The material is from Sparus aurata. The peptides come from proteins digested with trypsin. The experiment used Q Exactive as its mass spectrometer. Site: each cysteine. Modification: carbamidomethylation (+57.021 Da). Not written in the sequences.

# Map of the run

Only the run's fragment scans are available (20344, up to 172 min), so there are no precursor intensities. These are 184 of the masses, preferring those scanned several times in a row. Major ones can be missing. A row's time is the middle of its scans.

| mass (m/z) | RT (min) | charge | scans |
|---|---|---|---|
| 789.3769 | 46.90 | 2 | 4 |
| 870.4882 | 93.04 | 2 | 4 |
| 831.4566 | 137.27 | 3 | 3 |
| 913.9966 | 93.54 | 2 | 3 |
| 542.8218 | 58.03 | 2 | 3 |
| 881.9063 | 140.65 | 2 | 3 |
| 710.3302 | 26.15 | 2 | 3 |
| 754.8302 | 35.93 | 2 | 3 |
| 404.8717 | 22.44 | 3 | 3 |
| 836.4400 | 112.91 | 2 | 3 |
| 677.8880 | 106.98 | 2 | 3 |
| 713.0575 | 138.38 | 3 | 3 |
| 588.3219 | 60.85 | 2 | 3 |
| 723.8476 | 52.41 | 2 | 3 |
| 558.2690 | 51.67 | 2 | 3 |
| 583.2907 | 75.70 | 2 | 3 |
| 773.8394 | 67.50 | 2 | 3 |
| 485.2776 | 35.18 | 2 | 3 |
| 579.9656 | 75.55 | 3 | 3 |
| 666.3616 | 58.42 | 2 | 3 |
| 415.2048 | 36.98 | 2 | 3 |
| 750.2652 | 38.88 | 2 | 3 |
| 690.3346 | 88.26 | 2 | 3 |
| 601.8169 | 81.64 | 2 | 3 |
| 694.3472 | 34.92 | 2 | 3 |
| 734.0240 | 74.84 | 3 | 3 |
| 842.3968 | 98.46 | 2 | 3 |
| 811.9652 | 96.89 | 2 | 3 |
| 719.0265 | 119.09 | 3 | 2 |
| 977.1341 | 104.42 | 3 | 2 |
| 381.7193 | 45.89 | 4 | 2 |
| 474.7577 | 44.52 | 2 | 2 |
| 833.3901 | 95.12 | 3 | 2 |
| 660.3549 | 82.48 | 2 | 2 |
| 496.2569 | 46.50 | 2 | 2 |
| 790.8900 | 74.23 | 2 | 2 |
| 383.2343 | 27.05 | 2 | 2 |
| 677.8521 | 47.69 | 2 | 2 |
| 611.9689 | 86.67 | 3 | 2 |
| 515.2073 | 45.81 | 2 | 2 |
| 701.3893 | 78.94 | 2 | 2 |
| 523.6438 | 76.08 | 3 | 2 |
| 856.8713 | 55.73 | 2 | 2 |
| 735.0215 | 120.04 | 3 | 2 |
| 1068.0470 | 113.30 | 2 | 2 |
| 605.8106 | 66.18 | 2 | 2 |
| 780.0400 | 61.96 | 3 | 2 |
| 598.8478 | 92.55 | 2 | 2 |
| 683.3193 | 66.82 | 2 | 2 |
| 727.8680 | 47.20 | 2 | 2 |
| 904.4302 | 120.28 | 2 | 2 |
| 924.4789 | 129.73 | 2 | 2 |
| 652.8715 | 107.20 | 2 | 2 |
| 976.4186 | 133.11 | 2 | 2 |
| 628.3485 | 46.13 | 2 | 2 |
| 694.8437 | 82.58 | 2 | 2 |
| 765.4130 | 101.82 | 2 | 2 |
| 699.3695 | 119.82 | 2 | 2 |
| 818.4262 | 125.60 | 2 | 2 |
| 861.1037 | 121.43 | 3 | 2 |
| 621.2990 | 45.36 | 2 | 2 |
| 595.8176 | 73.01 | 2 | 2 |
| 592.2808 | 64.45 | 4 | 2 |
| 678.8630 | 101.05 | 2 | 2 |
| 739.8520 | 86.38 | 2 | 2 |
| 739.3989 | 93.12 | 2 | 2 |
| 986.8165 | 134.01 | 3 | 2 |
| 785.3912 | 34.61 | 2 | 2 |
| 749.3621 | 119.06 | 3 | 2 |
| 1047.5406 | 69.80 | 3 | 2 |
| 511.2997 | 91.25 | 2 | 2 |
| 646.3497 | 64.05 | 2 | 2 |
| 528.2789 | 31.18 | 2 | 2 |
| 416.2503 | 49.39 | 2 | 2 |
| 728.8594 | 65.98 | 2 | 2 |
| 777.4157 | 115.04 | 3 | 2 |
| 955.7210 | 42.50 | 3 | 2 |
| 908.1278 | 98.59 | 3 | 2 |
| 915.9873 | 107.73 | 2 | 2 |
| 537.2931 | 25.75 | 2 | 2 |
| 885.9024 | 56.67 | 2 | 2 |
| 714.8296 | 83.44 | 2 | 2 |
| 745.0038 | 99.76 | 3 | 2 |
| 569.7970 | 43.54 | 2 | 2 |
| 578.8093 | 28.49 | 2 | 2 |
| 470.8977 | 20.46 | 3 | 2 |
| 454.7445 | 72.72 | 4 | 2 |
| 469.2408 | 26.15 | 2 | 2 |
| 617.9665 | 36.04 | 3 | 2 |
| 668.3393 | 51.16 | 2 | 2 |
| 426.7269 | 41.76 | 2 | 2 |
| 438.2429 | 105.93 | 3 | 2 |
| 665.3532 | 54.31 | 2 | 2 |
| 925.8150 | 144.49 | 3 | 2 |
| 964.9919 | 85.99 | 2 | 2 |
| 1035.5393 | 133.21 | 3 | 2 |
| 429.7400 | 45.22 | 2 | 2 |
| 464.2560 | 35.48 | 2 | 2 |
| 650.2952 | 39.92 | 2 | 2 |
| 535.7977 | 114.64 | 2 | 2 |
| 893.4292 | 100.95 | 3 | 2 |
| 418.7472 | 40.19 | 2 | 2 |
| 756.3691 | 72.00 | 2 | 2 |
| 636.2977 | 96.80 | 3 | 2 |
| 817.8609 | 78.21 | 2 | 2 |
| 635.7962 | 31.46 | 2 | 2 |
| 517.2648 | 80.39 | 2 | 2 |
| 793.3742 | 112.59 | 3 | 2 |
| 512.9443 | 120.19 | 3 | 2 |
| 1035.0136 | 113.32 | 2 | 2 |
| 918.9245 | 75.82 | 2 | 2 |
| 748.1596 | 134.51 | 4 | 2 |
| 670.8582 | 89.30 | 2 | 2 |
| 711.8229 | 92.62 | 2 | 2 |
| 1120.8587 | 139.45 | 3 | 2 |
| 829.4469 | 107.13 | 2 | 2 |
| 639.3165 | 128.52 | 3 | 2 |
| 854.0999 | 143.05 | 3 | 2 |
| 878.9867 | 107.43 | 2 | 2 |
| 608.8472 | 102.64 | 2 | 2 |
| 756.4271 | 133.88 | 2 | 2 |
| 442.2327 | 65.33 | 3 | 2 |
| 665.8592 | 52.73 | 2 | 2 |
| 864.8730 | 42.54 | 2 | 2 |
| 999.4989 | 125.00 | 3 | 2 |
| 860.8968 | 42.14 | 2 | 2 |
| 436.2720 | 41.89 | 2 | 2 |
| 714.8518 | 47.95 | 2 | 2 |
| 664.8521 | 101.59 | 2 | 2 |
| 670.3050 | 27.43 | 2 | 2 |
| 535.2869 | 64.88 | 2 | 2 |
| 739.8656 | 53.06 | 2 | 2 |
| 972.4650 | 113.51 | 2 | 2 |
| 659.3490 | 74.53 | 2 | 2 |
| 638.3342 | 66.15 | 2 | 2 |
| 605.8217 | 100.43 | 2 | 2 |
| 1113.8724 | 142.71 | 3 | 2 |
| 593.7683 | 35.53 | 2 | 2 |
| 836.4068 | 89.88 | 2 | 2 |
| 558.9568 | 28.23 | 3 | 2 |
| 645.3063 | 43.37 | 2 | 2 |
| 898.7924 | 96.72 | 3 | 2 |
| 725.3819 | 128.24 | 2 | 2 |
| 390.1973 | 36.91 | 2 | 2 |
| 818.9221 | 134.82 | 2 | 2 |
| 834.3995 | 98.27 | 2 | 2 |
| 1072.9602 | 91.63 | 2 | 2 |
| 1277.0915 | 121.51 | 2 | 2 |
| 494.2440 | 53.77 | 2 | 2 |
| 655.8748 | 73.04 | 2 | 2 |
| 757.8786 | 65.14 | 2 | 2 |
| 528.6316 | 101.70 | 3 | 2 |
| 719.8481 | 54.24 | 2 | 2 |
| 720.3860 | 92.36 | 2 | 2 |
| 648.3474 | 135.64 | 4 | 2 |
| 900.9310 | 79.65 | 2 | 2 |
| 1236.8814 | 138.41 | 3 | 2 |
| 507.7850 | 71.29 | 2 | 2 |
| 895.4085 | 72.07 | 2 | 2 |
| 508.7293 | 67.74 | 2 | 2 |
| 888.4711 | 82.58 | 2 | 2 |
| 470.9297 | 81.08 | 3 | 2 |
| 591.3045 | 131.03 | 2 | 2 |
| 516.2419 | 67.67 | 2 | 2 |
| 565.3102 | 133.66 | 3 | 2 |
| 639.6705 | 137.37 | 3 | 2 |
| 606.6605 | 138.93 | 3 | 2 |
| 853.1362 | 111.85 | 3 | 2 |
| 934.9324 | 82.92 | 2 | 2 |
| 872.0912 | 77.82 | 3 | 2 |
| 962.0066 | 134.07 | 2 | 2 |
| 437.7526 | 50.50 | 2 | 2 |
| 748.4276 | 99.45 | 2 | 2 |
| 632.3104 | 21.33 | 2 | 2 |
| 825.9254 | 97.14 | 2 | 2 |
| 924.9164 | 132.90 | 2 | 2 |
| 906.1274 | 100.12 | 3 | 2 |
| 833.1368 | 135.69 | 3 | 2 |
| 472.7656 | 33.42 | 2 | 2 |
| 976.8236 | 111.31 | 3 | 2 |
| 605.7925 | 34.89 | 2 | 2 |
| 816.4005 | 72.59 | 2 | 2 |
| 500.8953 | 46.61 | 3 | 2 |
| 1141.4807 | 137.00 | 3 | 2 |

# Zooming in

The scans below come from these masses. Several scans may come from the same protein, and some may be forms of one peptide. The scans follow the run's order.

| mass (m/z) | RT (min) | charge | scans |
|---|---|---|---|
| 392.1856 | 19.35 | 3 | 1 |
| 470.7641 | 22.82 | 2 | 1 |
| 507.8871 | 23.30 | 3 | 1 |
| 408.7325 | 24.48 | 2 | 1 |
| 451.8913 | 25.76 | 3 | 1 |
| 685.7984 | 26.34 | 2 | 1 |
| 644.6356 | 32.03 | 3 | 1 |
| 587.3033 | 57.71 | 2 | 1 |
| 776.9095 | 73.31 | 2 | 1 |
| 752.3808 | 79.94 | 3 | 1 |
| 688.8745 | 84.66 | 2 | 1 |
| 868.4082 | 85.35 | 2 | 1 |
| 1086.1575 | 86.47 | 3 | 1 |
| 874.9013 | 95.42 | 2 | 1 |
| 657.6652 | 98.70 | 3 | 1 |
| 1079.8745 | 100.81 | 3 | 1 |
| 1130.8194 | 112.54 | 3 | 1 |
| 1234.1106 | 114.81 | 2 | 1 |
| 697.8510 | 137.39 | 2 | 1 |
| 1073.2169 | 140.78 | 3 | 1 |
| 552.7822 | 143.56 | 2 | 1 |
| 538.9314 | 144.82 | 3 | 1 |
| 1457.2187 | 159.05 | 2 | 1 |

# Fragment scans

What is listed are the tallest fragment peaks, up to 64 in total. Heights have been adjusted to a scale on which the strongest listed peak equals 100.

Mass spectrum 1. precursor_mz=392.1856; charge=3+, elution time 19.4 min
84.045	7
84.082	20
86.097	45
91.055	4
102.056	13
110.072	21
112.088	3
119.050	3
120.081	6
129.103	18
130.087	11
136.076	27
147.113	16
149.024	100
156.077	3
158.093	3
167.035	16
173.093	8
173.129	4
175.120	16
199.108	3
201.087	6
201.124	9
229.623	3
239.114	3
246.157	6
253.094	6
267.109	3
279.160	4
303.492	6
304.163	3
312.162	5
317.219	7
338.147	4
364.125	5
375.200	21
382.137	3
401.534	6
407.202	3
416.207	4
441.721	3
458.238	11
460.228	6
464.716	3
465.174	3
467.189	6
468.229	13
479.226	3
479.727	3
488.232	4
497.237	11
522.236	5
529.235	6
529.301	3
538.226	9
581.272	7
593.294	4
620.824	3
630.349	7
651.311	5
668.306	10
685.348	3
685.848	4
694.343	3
Annotated peaks: y(1) at 147.113, y(3) at 317.219, y(5) at 593.294, y(6) at 694.343, y(7)++ at 416.207, y(1)-H2O at 129.103, y(1)-NH3 at 130.087, y(5)-CH4SO at 529.301, y(6)-CH4SO at 630.349, y(7)-H2O++ at 407.202, y(8)-H2O++ at 464.716, y(9)-H2O++ at 529.235, a(2) at 201.124, int EDH-H2O at 364.125, int EDH at 382.137, E-H2O immonium at 84.045, K-NH3 immonium at 84.082, L/I immonium at 86.097, E immonium at 102.056, H immonium at 110.072
Putative peptide: VEDHTM(ox)EGLK
P(correct): 99%
From: Very long-chain specific acyl-CoA dehydrogenase, mitochondrial (ACADVL, A0A671WET0)

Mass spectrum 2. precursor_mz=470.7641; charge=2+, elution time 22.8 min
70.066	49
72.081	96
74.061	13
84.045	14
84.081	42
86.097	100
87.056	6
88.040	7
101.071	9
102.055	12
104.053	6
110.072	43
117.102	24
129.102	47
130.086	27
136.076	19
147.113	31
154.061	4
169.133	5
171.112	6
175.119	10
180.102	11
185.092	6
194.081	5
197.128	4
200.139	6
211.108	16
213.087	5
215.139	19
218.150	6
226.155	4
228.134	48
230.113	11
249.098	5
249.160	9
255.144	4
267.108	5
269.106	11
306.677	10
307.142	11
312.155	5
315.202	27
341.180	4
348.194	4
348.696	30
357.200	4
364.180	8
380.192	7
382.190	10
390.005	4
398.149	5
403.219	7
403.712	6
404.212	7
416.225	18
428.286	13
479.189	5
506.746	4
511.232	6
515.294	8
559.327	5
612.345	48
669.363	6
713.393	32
Annotated peaks: y(1) at 175.119, y(4) at 416.225, y(5) at 515.294, y(6)++ at 306.677, y(7) at 713.393, y(7)++ at 357.200, b(2) at 228.134, b(7) at 669.363, y(2)-NH3 at 255.144, y(7)-H2O++ at 348.194, b(2)-NH3 at 211.108, b(3)-NH3 at 312.155, a(2) at 200.139, int PVSG at 341.180, P immonium at 70.066, V immonium at 72.081, T immonium at 74.061, Q-NH3 immonium at 84.045, Q immonium at 101.071
Putative peptide: VQTPVSGPR
P(correct): 99%
From: Tripartite motif-containing protein 16-like (A0A671Z4R3)

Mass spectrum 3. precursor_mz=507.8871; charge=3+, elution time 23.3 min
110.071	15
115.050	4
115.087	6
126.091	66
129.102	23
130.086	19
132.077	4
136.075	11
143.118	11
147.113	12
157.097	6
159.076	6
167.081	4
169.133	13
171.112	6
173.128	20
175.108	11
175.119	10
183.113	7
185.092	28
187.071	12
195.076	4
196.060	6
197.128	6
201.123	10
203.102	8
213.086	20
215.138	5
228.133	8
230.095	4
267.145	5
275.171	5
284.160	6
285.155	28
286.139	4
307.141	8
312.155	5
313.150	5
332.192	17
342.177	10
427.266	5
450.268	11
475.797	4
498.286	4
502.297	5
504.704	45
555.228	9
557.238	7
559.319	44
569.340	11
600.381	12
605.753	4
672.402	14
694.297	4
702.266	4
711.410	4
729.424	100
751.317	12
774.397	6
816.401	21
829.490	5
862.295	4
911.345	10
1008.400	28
Annotated peaks: y(1) at 147.113, y(2) at 307.141, y(4) at 557.238, y(5) at 694.297, y(6) at 751.317, y(7) at 911.345, y(8) at 1008.400, y(8)++ at 504.704, y(9)++ at 555.228, y(10)++ at 605.753, b(2) at 213.086, b(3) at 312.155, y(1)-H2O at 129.102, y(1)-NH3 at 130.086, b(2)-H2O at 195.076, a(2) at 185.092, a(3) at 284.160, int PCGHSY at 702.266, H immonium at 110.071, Y immonium at 136.075
Putative peptide: DPVTTPCGHSYCK
P(correct): 99%
From: a variant or close relative of Tripartite motif-containing protein 16-like (A0A671Z4R3)

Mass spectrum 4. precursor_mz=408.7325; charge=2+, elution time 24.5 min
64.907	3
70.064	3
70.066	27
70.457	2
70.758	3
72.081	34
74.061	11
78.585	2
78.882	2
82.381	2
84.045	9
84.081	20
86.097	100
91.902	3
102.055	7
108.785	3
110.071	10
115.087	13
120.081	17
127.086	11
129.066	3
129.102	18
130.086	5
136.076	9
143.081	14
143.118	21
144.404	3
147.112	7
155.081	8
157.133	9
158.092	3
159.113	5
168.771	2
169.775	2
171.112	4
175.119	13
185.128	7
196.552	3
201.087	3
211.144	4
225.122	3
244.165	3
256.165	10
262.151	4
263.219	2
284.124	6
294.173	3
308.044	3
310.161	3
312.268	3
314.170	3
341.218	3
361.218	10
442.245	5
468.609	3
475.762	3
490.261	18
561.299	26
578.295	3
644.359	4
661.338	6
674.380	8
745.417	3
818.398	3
Annotated peaks: y(1) at 175.119, y(2) at 262.151, y(3) at 361.218, y(4) at 490.261, y(5) at 561.299, y(6) at 674.380, y(7) at 745.417, b(2) at 143.081, b(3) at 256.165, y(1)-NH3 at 158.092, a(2) at 115.087, int AL-CO at 157.133, int AL at 185.128, int AE at 201.087, int LAE at 314.170, V immonium at 72.081, E-H2O immonium at 84.045, L/I immonium at 86.097, E immonium at 102.055
Putative peptide: AALAEVSR
P(correct): 99%
From: Tripeptidyl-peptidase 2 (TPP2, A0A671TKE1)

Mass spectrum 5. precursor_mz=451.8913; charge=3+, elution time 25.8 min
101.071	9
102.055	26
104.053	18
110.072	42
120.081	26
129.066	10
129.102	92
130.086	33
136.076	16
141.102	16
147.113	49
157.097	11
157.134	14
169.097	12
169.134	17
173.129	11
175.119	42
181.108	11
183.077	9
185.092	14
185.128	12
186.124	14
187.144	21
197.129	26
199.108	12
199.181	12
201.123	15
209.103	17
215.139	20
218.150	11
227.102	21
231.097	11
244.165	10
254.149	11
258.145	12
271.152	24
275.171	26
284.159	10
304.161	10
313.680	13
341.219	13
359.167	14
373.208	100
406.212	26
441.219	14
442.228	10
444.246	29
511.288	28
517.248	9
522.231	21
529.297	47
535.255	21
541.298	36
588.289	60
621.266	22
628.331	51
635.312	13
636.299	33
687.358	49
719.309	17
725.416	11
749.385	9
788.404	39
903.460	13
Annotated peaks: y(1) at 147.113, y(2) at 218.150, y(3) at 275.171, y(4) at 406.212, y(5) at 535.255, y(6) at 636.299, y(7) at 749.385, y(9) at 903.460, y(1)-H2O at 129.102, y(1)-NH3 at 130.086, y(2)-NH3 at 201.123, y(3)-NH3 at 258.145, y(5)-H2O at 517.248, Q immonium at 101.071, E immonium at 102.055, M immonium at 104.053, H immonium at 110.072
Putative peptide: NQAHGPLTEMGAK
P(correct): 99%
From: Cytochrome P450 family 27 subfamily A member 3 (si:dkey-91i10.3, A0A671XTZ6)
Likely also present: GKLETPVSPAPEK, 3+, precursor 451.59. Ions: b(2) at 186.124, y(3) at 373.208, y(4) at 444.246, b(5) at 529.297, y(5) at 541.298, y(6) at 628.331, b(7) at 725.416

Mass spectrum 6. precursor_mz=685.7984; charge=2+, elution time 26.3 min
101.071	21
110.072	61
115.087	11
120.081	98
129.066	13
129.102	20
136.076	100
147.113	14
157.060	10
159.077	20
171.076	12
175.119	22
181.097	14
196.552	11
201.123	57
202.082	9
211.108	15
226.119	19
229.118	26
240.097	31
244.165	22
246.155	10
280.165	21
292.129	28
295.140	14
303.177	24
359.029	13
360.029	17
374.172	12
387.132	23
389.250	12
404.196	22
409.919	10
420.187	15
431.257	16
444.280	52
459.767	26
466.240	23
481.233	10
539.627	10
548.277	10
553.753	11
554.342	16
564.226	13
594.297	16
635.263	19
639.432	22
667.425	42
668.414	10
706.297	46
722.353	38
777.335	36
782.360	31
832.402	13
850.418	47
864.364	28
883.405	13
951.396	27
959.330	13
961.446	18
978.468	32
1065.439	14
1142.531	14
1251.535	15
Annotated peaks: none made
Putative peptide: unidentified
Several fragments fit a peptide of similar m/z: EVYQQQQYGAR, 2+, precursor 685.33. Ions: y(1) at 175.119, b(2) at 229.118, y(2) at 246.155, y(3) at 303.177, y(4) at 466.240, y(5) at 594.297, y(6) at 722.353, y(7) at 850.418

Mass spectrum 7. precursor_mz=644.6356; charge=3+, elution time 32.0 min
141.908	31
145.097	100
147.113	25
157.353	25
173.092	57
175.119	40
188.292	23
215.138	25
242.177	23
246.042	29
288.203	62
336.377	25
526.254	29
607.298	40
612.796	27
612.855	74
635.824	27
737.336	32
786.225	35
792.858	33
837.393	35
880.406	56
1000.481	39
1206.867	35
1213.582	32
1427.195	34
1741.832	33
Annotated peaks: y(1) at 147.113, y(4) at 526.254, y(8) at 1000.481, y(11) at 1213.582, y(11)++ at 607.298, y(13)++ at 737.336, y(16)++ at 880.406, b(2) at 173.092, y(14)-NH3++ at 792.858, a(2) at 145.097
Putative peptide: TASAQMEGGVHSLHSYEK
P(correct): 90%
From: Inosine-5'-monophosphate dehydrogenase (IMPDH2, A0A671YW46)

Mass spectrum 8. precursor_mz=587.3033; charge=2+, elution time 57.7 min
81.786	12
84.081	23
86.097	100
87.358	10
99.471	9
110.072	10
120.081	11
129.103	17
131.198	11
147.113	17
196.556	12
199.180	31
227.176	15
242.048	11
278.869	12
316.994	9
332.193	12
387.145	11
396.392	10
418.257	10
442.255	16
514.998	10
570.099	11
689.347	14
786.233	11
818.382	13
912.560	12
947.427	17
Annotated peaks: y(1) at 147.113, y(3) at 332.193, y(6) at 689.347, y(7) at 818.382, y(8) at 947.427, b(2) at 227.176, y(1)-H2O at 129.103, a(2) at 199.180, K-NH3 immonium at 84.081, L/I immonium at 86.097
Putative peptide: LLEELEDGQK
P(correct): 99%
From: Ubiquitin-conjugating enzyme E2 variant 1 (A0A671TQ49)

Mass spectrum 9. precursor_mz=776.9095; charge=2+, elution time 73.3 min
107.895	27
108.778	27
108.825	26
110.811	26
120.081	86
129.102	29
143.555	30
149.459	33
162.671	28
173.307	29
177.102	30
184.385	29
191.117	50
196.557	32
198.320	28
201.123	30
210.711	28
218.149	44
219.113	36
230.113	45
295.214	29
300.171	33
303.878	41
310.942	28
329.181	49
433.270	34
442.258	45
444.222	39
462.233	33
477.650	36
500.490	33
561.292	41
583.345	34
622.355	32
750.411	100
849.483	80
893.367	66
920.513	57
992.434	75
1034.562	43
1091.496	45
Annotated peaks: y(2) at 218.149, y(5) at 622.355, y(7) at 750.411, y(8) at 849.483, y(9) at 920.513, y(10) at 1034.562, b(2) at 219.113, y(1)-H2O at 129.102, y(2)-NH3 at 201.123, y(3)-NH3 at 329.181, a(2) at 191.117, F immonium at 120.081
Putative peptide: FATQANAVGAYIQAK
P(correct): 99%
From: Actinin alpha 4 (ACTN4, A0A671WKF9)
Likely also present: VGGFTVVCGDVDEAK, 2+, precursor 776.87. Ions: b(5) at 462.233, y(8) at 893.367, y(9) at 992.434, y(10) at 1091.496

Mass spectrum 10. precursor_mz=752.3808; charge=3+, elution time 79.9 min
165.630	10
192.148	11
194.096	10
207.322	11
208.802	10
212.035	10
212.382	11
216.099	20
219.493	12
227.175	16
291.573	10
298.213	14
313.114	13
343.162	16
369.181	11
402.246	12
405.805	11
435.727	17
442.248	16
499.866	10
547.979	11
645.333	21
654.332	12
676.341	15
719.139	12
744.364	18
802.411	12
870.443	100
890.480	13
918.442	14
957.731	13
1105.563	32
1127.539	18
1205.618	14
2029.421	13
Annotated peaks: y(3) at 402.246, y(5) at 645.333, y(7) at 870.443, y(7)++ at 435.727, y(10) at 1127.539, b(2) at 216.099, int NVE at 343.162
Putative peptide: SQLTGTVNVEVDAAPQQDLNR
P(correct): 90%
From: Keratin 15 (krt94, A0A671TYG4) (or a close relative)

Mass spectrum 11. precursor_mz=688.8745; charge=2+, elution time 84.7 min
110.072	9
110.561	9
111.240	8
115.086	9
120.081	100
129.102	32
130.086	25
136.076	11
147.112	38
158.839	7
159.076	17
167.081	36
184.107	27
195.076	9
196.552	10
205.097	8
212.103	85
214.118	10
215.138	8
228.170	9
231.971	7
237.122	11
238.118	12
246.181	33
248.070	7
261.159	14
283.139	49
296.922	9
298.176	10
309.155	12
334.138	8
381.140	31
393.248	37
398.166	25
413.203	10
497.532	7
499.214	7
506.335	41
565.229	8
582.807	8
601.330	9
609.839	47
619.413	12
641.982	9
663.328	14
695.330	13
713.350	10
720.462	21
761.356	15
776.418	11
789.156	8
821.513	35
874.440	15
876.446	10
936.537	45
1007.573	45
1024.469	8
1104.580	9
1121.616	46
Annotated peaks: y(1) at 147.112, y(2) at 246.181, y(3) at 393.248, y(4) at 506.335, y(5) at 619.413, y(6) at 720.462, y(7) at 821.513, y(8) at 936.537, y(9) at 1007.573, y(10) at 1121.616, y(11)++ at 609.839, b(2) at 159.076, y(1)-H2O at 129.102, y(1)-NH3 at 130.086, y(2)-H2O at 228.170, y(11)-NH3++ at 601.330, b(3)-H2O at 238.118, int PN-CO at 184.107, int PN at 212.103, int TI at 215.138, int LF at 261.159, int PNA at 283.139, int PNAD at 398.166, int PNADT at 499.214, F immonium at 120.081
Putative peptide: ASPNADTTILFVK
P(correct): 99%
From: Translocon-associated protein subunit alpha (SSR1, A0A671XAV7)

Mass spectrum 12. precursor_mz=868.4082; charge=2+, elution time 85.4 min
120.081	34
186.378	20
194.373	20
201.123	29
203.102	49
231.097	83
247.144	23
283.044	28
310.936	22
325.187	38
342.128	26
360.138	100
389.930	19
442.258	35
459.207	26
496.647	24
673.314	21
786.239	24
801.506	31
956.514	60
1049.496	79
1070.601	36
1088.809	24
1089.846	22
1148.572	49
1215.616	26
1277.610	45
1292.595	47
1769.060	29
Annotated peaks: y(9) at 1049.496, y(10) at 1148.572, y(11) at 1277.610, b(2) at 231.097, b(3) at 360.138, b(4) at 459.207, b(3)-H2O at 342.128, a(2) at 203.102, int VT at 201.123
Putative peptide: TEEVEVTDLTDEDLK
P(correct): 90%
From: Thymopoietin b (TMPO, A0A671VAU6)

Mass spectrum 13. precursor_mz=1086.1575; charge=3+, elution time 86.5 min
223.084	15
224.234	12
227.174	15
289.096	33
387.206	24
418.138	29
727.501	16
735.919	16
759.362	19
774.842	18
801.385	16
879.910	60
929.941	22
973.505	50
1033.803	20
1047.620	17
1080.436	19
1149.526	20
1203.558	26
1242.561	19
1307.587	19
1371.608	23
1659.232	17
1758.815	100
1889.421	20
Annotated peaks: y(8) at 973.505, y(10) at 1203.558, y(13)++ at 774.842, y(15) at 1758.815, y(15)++ at 879.910, y(19)++ at 1149.526, y(21)++ at 1242.561, y(23)++ at 1371.608, b(2) at 227.174, b(3) at 387.206, int CQ at 289.096, int CQE at 418.138
Putative peptide: LLCQEEGEYYNVPISEEDDGNEELRQK
P(correct): 90%
From: Protein kinase C (PRKCA, A0A671UE76)

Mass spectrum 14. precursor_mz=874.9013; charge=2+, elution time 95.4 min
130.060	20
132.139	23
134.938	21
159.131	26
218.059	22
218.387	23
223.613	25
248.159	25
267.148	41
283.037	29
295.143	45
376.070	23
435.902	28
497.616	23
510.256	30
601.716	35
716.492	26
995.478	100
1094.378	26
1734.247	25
Annotated peaks: y(2) at 248.159, y(4) at 510.256, y(9) at 995.478, b(2) at 295.143, a(2) at 267.148
Putative peptide: FFGCELGAQTQFDTK
P(correct): 90%
From: Eukaryotic translation initiation factor 5 (EIF5, A0A671WIA6)

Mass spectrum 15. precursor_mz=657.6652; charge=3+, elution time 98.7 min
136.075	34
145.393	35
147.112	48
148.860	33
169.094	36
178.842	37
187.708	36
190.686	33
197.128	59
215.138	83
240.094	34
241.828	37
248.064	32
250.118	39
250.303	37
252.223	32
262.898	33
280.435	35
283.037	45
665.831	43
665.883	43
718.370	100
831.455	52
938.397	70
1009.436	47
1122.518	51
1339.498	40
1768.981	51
Annotated peaks: none made
Putative peptide: none found

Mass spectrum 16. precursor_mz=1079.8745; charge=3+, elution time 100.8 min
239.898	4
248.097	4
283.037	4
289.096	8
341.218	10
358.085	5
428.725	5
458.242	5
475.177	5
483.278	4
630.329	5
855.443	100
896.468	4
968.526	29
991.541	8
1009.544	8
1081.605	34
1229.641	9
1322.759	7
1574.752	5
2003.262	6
Annotated peaks: y(5) at 630.329, y(7) at 855.443, y(8) at 968.526, y(9) at 1081.605, y(11) at 1322.759, b(4) at 458.242, b(8) at 896.468, b(9) at 1009.544, b(9)-H2O at 991.541, int CQ at 289.096
Putative peptide: AICILSHTIAGTSDNNSCQIIIPQNQVNR
P(correct): 90%
From: Rab GDP dissociation inhibitor (GDI2, A0A671WSN2)

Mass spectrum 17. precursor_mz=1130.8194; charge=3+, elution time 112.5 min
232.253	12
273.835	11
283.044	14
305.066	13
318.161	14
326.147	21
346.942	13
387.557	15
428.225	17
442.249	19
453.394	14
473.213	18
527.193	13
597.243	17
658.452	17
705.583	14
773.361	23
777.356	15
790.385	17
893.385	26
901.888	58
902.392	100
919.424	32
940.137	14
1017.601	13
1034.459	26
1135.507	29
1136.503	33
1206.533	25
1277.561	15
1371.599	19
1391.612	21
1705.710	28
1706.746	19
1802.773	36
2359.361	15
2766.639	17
Annotated peaks: none made
Putative peptide: not identified

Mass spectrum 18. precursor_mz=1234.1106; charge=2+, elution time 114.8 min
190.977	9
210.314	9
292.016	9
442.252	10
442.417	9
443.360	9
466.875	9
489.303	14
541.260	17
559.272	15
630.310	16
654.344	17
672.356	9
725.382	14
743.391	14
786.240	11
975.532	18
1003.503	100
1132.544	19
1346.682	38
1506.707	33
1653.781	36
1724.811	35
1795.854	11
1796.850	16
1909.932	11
Annotated peaks: y(5) at 489.303, y(11) at 1003.503, y(12) at 1132.544, y(14) at 1346.682, y(15) at 1506.707, y(16) at 1653.781, y(17) at 1724.811, y(18) at 1795.854, b(6) at 559.272, b(7) at 672.356, b(8) at 743.391, b(6)-H2O at 541.260, b(7)-H2O at 654.344, b(8)-H2O at 725.382, y(18) M+1 at 1796.850
Putative peptide: LASGETLAAFCLTEPASGSDAASIK
P(correct): 90%
From: Very long-chain specific acyl-CoA dehydrogenase, mitochondrial (ACADVL, A0A671WET0)

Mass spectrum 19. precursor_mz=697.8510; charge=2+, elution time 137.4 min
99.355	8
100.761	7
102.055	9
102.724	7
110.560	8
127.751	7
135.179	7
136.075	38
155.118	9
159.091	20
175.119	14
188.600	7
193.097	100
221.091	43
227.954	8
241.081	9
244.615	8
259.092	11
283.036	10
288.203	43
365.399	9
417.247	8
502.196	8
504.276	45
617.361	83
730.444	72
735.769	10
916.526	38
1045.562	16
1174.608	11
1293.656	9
Annotated peaks: y(1) at 175.119, y(2) at 288.203, y(3) at 417.247, y(4) at 504.276, y(5) at 617.361, y(6) at 730.444, y(7) at 916.526, y(8) at 1045.562, y(9) at 1174.608, b(2) at 221.091, a(2) at 193.097, int EE-H2O at 241.081, int EE at 259.092, E immonium at 102.055, Y immonium at 136.075, W immonium at 159.091
Putative peptide: GYEEWILSEIR
P(correct): 99%
From: Actinin alpha 4 (ACTN4, A0A671WKF9)

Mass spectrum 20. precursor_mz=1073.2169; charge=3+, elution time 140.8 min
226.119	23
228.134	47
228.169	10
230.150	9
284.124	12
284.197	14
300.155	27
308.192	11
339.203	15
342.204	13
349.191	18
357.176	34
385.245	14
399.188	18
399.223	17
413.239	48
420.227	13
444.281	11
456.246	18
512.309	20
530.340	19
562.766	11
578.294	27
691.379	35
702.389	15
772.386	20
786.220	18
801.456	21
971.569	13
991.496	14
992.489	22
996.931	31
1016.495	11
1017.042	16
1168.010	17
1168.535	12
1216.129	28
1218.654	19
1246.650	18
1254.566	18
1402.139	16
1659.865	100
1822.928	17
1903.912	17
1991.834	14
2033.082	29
Annotated peaks: y(4) at 530.340, y(6) at 702.389, y(7) at 801.456, y(9) at 971.569, y(15) at 1659.865, y(16) at 1822.928, y(18) at 2033.082, y(18)++ at 1017.042, y(22)++ at 1216.129, b(2) at 228.134, b(3) at 357.176, b(4) at 456.246, b(11)-NH3 at 1168.535, int PAD at 284.124, int IEV at 342.204, int PTEA at 399.188
Putative peptide: NIEVTTEPTEAPLYPADELYGIVGDNLKR
P(correct): 90%
From: Methylcrotonoyl-CoA carboxylase beta chain, mitochondrial (MCCC2, A0A671XJV2)

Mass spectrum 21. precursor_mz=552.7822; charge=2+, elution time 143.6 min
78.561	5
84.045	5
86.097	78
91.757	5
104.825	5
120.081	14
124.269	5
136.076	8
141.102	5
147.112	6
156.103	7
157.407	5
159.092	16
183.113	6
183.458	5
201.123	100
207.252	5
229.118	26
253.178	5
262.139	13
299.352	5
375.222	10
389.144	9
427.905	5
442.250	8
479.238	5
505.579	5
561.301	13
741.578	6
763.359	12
Annotated peaks: y(1) at 147.112, y(2) at 262.139, y(3) at 375.222, y(4) at 561.301, y(6) at 763.359, b(2) at 229.118, a(2) at 201.123, int SDW at 389.144, L/I immonium at 86.097, W immonium at 159.092
Putative peptide: DLLSDWLDK
P(correct): 99%
From: Cysteine--tRNA ligase, cytoplasmic (CARS1, A0A671X7Q2)

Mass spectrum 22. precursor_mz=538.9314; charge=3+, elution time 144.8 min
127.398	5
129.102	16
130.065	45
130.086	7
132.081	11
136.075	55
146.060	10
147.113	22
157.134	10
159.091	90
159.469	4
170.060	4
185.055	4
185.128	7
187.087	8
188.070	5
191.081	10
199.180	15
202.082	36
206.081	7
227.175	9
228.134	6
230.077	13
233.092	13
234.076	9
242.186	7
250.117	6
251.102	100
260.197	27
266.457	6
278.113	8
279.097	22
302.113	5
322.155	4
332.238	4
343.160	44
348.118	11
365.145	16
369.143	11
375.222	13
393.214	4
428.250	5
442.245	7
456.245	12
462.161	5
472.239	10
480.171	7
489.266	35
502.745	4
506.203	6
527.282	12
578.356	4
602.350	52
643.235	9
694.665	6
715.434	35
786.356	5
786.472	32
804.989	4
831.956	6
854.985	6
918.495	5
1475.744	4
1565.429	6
Annotated peaks: y(1) at 147.113, y(2) at 260.197, y(3) at 375.222, y(4) at 489.266, y(5) at 602.350, y(6) at 715.434, y(7) at 786.472, b(2) at 279.097, b(4) at 480.171, b(5) at 643.235, y(1)-H2O at 129.102, y(1)-NH3 at 130.086, y(2)-H2O at 242.186, y(4)-NH3 at 472.239, b(3)-H2O at 348.118, b(4)-H2O at 462.161, a(2) at 251.102, int AI-CO at 157.134, int AI at 185.128, int II-CO at 199.180, int SN at 202.082, int II at 227.175, int IN at 228.134, int ND at 230.077, int NY-CO at 250.117, int NY at 278.113, int IND at 343.160, int YSN at 365.145, int IIND at 456.245, Y immonium at 136.075, W immonium at 159.091
Putative peptide: DYSNYWAIINDLK
P(correct): 99%
From: Keratin 15 (krt94, A0A671TYG4) (or a close relative)

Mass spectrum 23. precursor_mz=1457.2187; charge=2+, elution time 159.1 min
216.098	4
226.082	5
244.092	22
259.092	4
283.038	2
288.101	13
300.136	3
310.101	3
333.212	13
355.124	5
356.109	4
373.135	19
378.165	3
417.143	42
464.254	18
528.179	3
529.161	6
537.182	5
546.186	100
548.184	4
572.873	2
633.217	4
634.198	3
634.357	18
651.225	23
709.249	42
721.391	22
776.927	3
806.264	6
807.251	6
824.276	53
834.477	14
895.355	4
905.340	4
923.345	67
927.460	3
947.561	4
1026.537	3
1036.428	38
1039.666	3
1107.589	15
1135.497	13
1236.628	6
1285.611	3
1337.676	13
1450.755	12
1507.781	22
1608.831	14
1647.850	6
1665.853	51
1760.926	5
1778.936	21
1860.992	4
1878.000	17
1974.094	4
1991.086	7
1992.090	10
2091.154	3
Annotated peaks: y(3) at 333.212, y(4) at 464.254, y(6) at 634.357, y(7) at 721.391, y(8) at 834.477, y(9) at 947.561, y(10) at 1107.589, y(11) at 1236.628, y(12) at 1337.676, y(13) at 1450.755, y(14) at 1507.781, y(15) at 1608.831, y(16) at 1665.853, y(17) at 1778.936, y(18) at 1878.000, y(19) at 1991.086, b(2) at 288.101, b(3) at 417.143, b(4) at 546.186, b(5) at 709.249, b(6) at 824.276, b(7) at 923.345, b(8) at 1036.428, b(9) at 1135.497, y(16)-H2O at 1647.850, y(17)-H2O at 1760.926, y(18)-NH3 at 1860.992, b(4)-H2O at 528.179, b(4)-NH3 at 529.161, b(6)-H2O at 806.264, b(6)-NH3 at 807.251, b(7)-H2O at 905.340, a(7) at 895.355, int GTG at 216.098, int NE-H2O at 226.082, int NE at 244.092, int EE at 259.092, int NEE-H2O at 355.124, int NEE at 373.135, int YDV at 378.165, int EEYD at 537.182, y(19) M+1 at 1992.090
Putative peptide: (ac)-MNEEYDVIVLGTGLTECILSGIMSVK
P(correct): 99%
From: Rab GDP dissociation inhibitor (GDI2, A0A671WSN2)

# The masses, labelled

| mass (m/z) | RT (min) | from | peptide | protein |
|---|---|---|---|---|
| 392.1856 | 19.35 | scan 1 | VEDHTM(ox)EGLK | ACADVL |
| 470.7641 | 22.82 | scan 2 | VQTPVSGPR | Tripartite motif-containing protein 16-like (A0A671Z4R3) |
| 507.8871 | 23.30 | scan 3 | DPVTTPCGHSYCK | a variant or close relative of Tripartite motif-containing protein 16-like (A0A671Z4R3) |
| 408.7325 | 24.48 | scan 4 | AALAEVSR | TPP2 |
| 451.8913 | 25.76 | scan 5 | NQAHGPLTEMGAK | si:dkey-91i10.3 |
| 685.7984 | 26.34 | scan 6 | unassigned | - |
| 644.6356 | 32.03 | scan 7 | TASAQMEGGVHSLHSYEK | IMPDH2 |
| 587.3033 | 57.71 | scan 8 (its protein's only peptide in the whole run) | LLEELEDGQK | Ubiquitin-conjugating enzyme E2 variant 1 (A0A671TQ49) (rests on one peptide) |
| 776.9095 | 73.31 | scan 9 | FATQANAVGAYIQAK | ACTN4 |
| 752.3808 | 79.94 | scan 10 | SQLTGTVNVEVDAAPQQDLNR | krt94 (or a close relative) |
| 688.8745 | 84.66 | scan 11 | ASPNADTTILFVK | SSR1 |
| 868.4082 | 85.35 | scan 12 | TEEVEVTDLTDEDLK | TMPO |
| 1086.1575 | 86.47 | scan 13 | LLCQEEGEYYNVPISEEDDGNEELRQK | PRKCA |
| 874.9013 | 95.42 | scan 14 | FFGCELGAQTQFDTK | EIF5 |
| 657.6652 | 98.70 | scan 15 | unassigned | - |
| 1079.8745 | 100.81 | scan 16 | AICILSHTIAGTSDNNSCQIIIPQNQVNR | GDI2 |
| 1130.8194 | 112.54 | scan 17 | unassigned | - |
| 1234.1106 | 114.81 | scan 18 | LASGETLAAFCLTEPASGSDAASIK | ACADVL |
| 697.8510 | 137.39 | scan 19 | GYEEWILSEIR | ACTN4 |
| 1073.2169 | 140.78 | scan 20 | NIEVTTEPTEAPLYPADELYGIVGDNLKR | MCCC2 |
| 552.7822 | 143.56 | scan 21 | DLLSDWLDK | CARS1 |
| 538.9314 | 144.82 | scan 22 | DYSNYWAIINDLK | krt94 (or a close relative) |
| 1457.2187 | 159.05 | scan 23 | (ac)-MNEEYDVIVLGTGLTECILSGIMSVK | GDI2 |

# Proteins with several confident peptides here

- Scans 1 and 18: 2 peptides of Very long-chain specific acyl-CoA dehydrogenase, mitochondrial (ACADVL, A0A671WET0). These scans cover residues 132-141 and 209-233 of its 659 residues.
- Scans 2 and 3: 2 peptides of Tripartite motif-containing protein 16-like (A0A671Z4R3) or of its close relatives.
- Scans 9 and 19: 2 peptides of Actinin alpha 4 (ACTN4, A0A671WKF9). These scans cover residues 364-374 and 622-636 of its 814 residues.
- Scans 10 and 22: 2 peptides of Keratin 15 (krt94, A0A671TYG4). These scans cover residues 132-144 and 233-253 of its 416 residues.
- Scans 16 and 23: 2 peptides of Rab GDP dissociation inhibitor (GDI2, A0A671WSN2). These scans cover residues 1-26 and 300-328 of its 446 residues.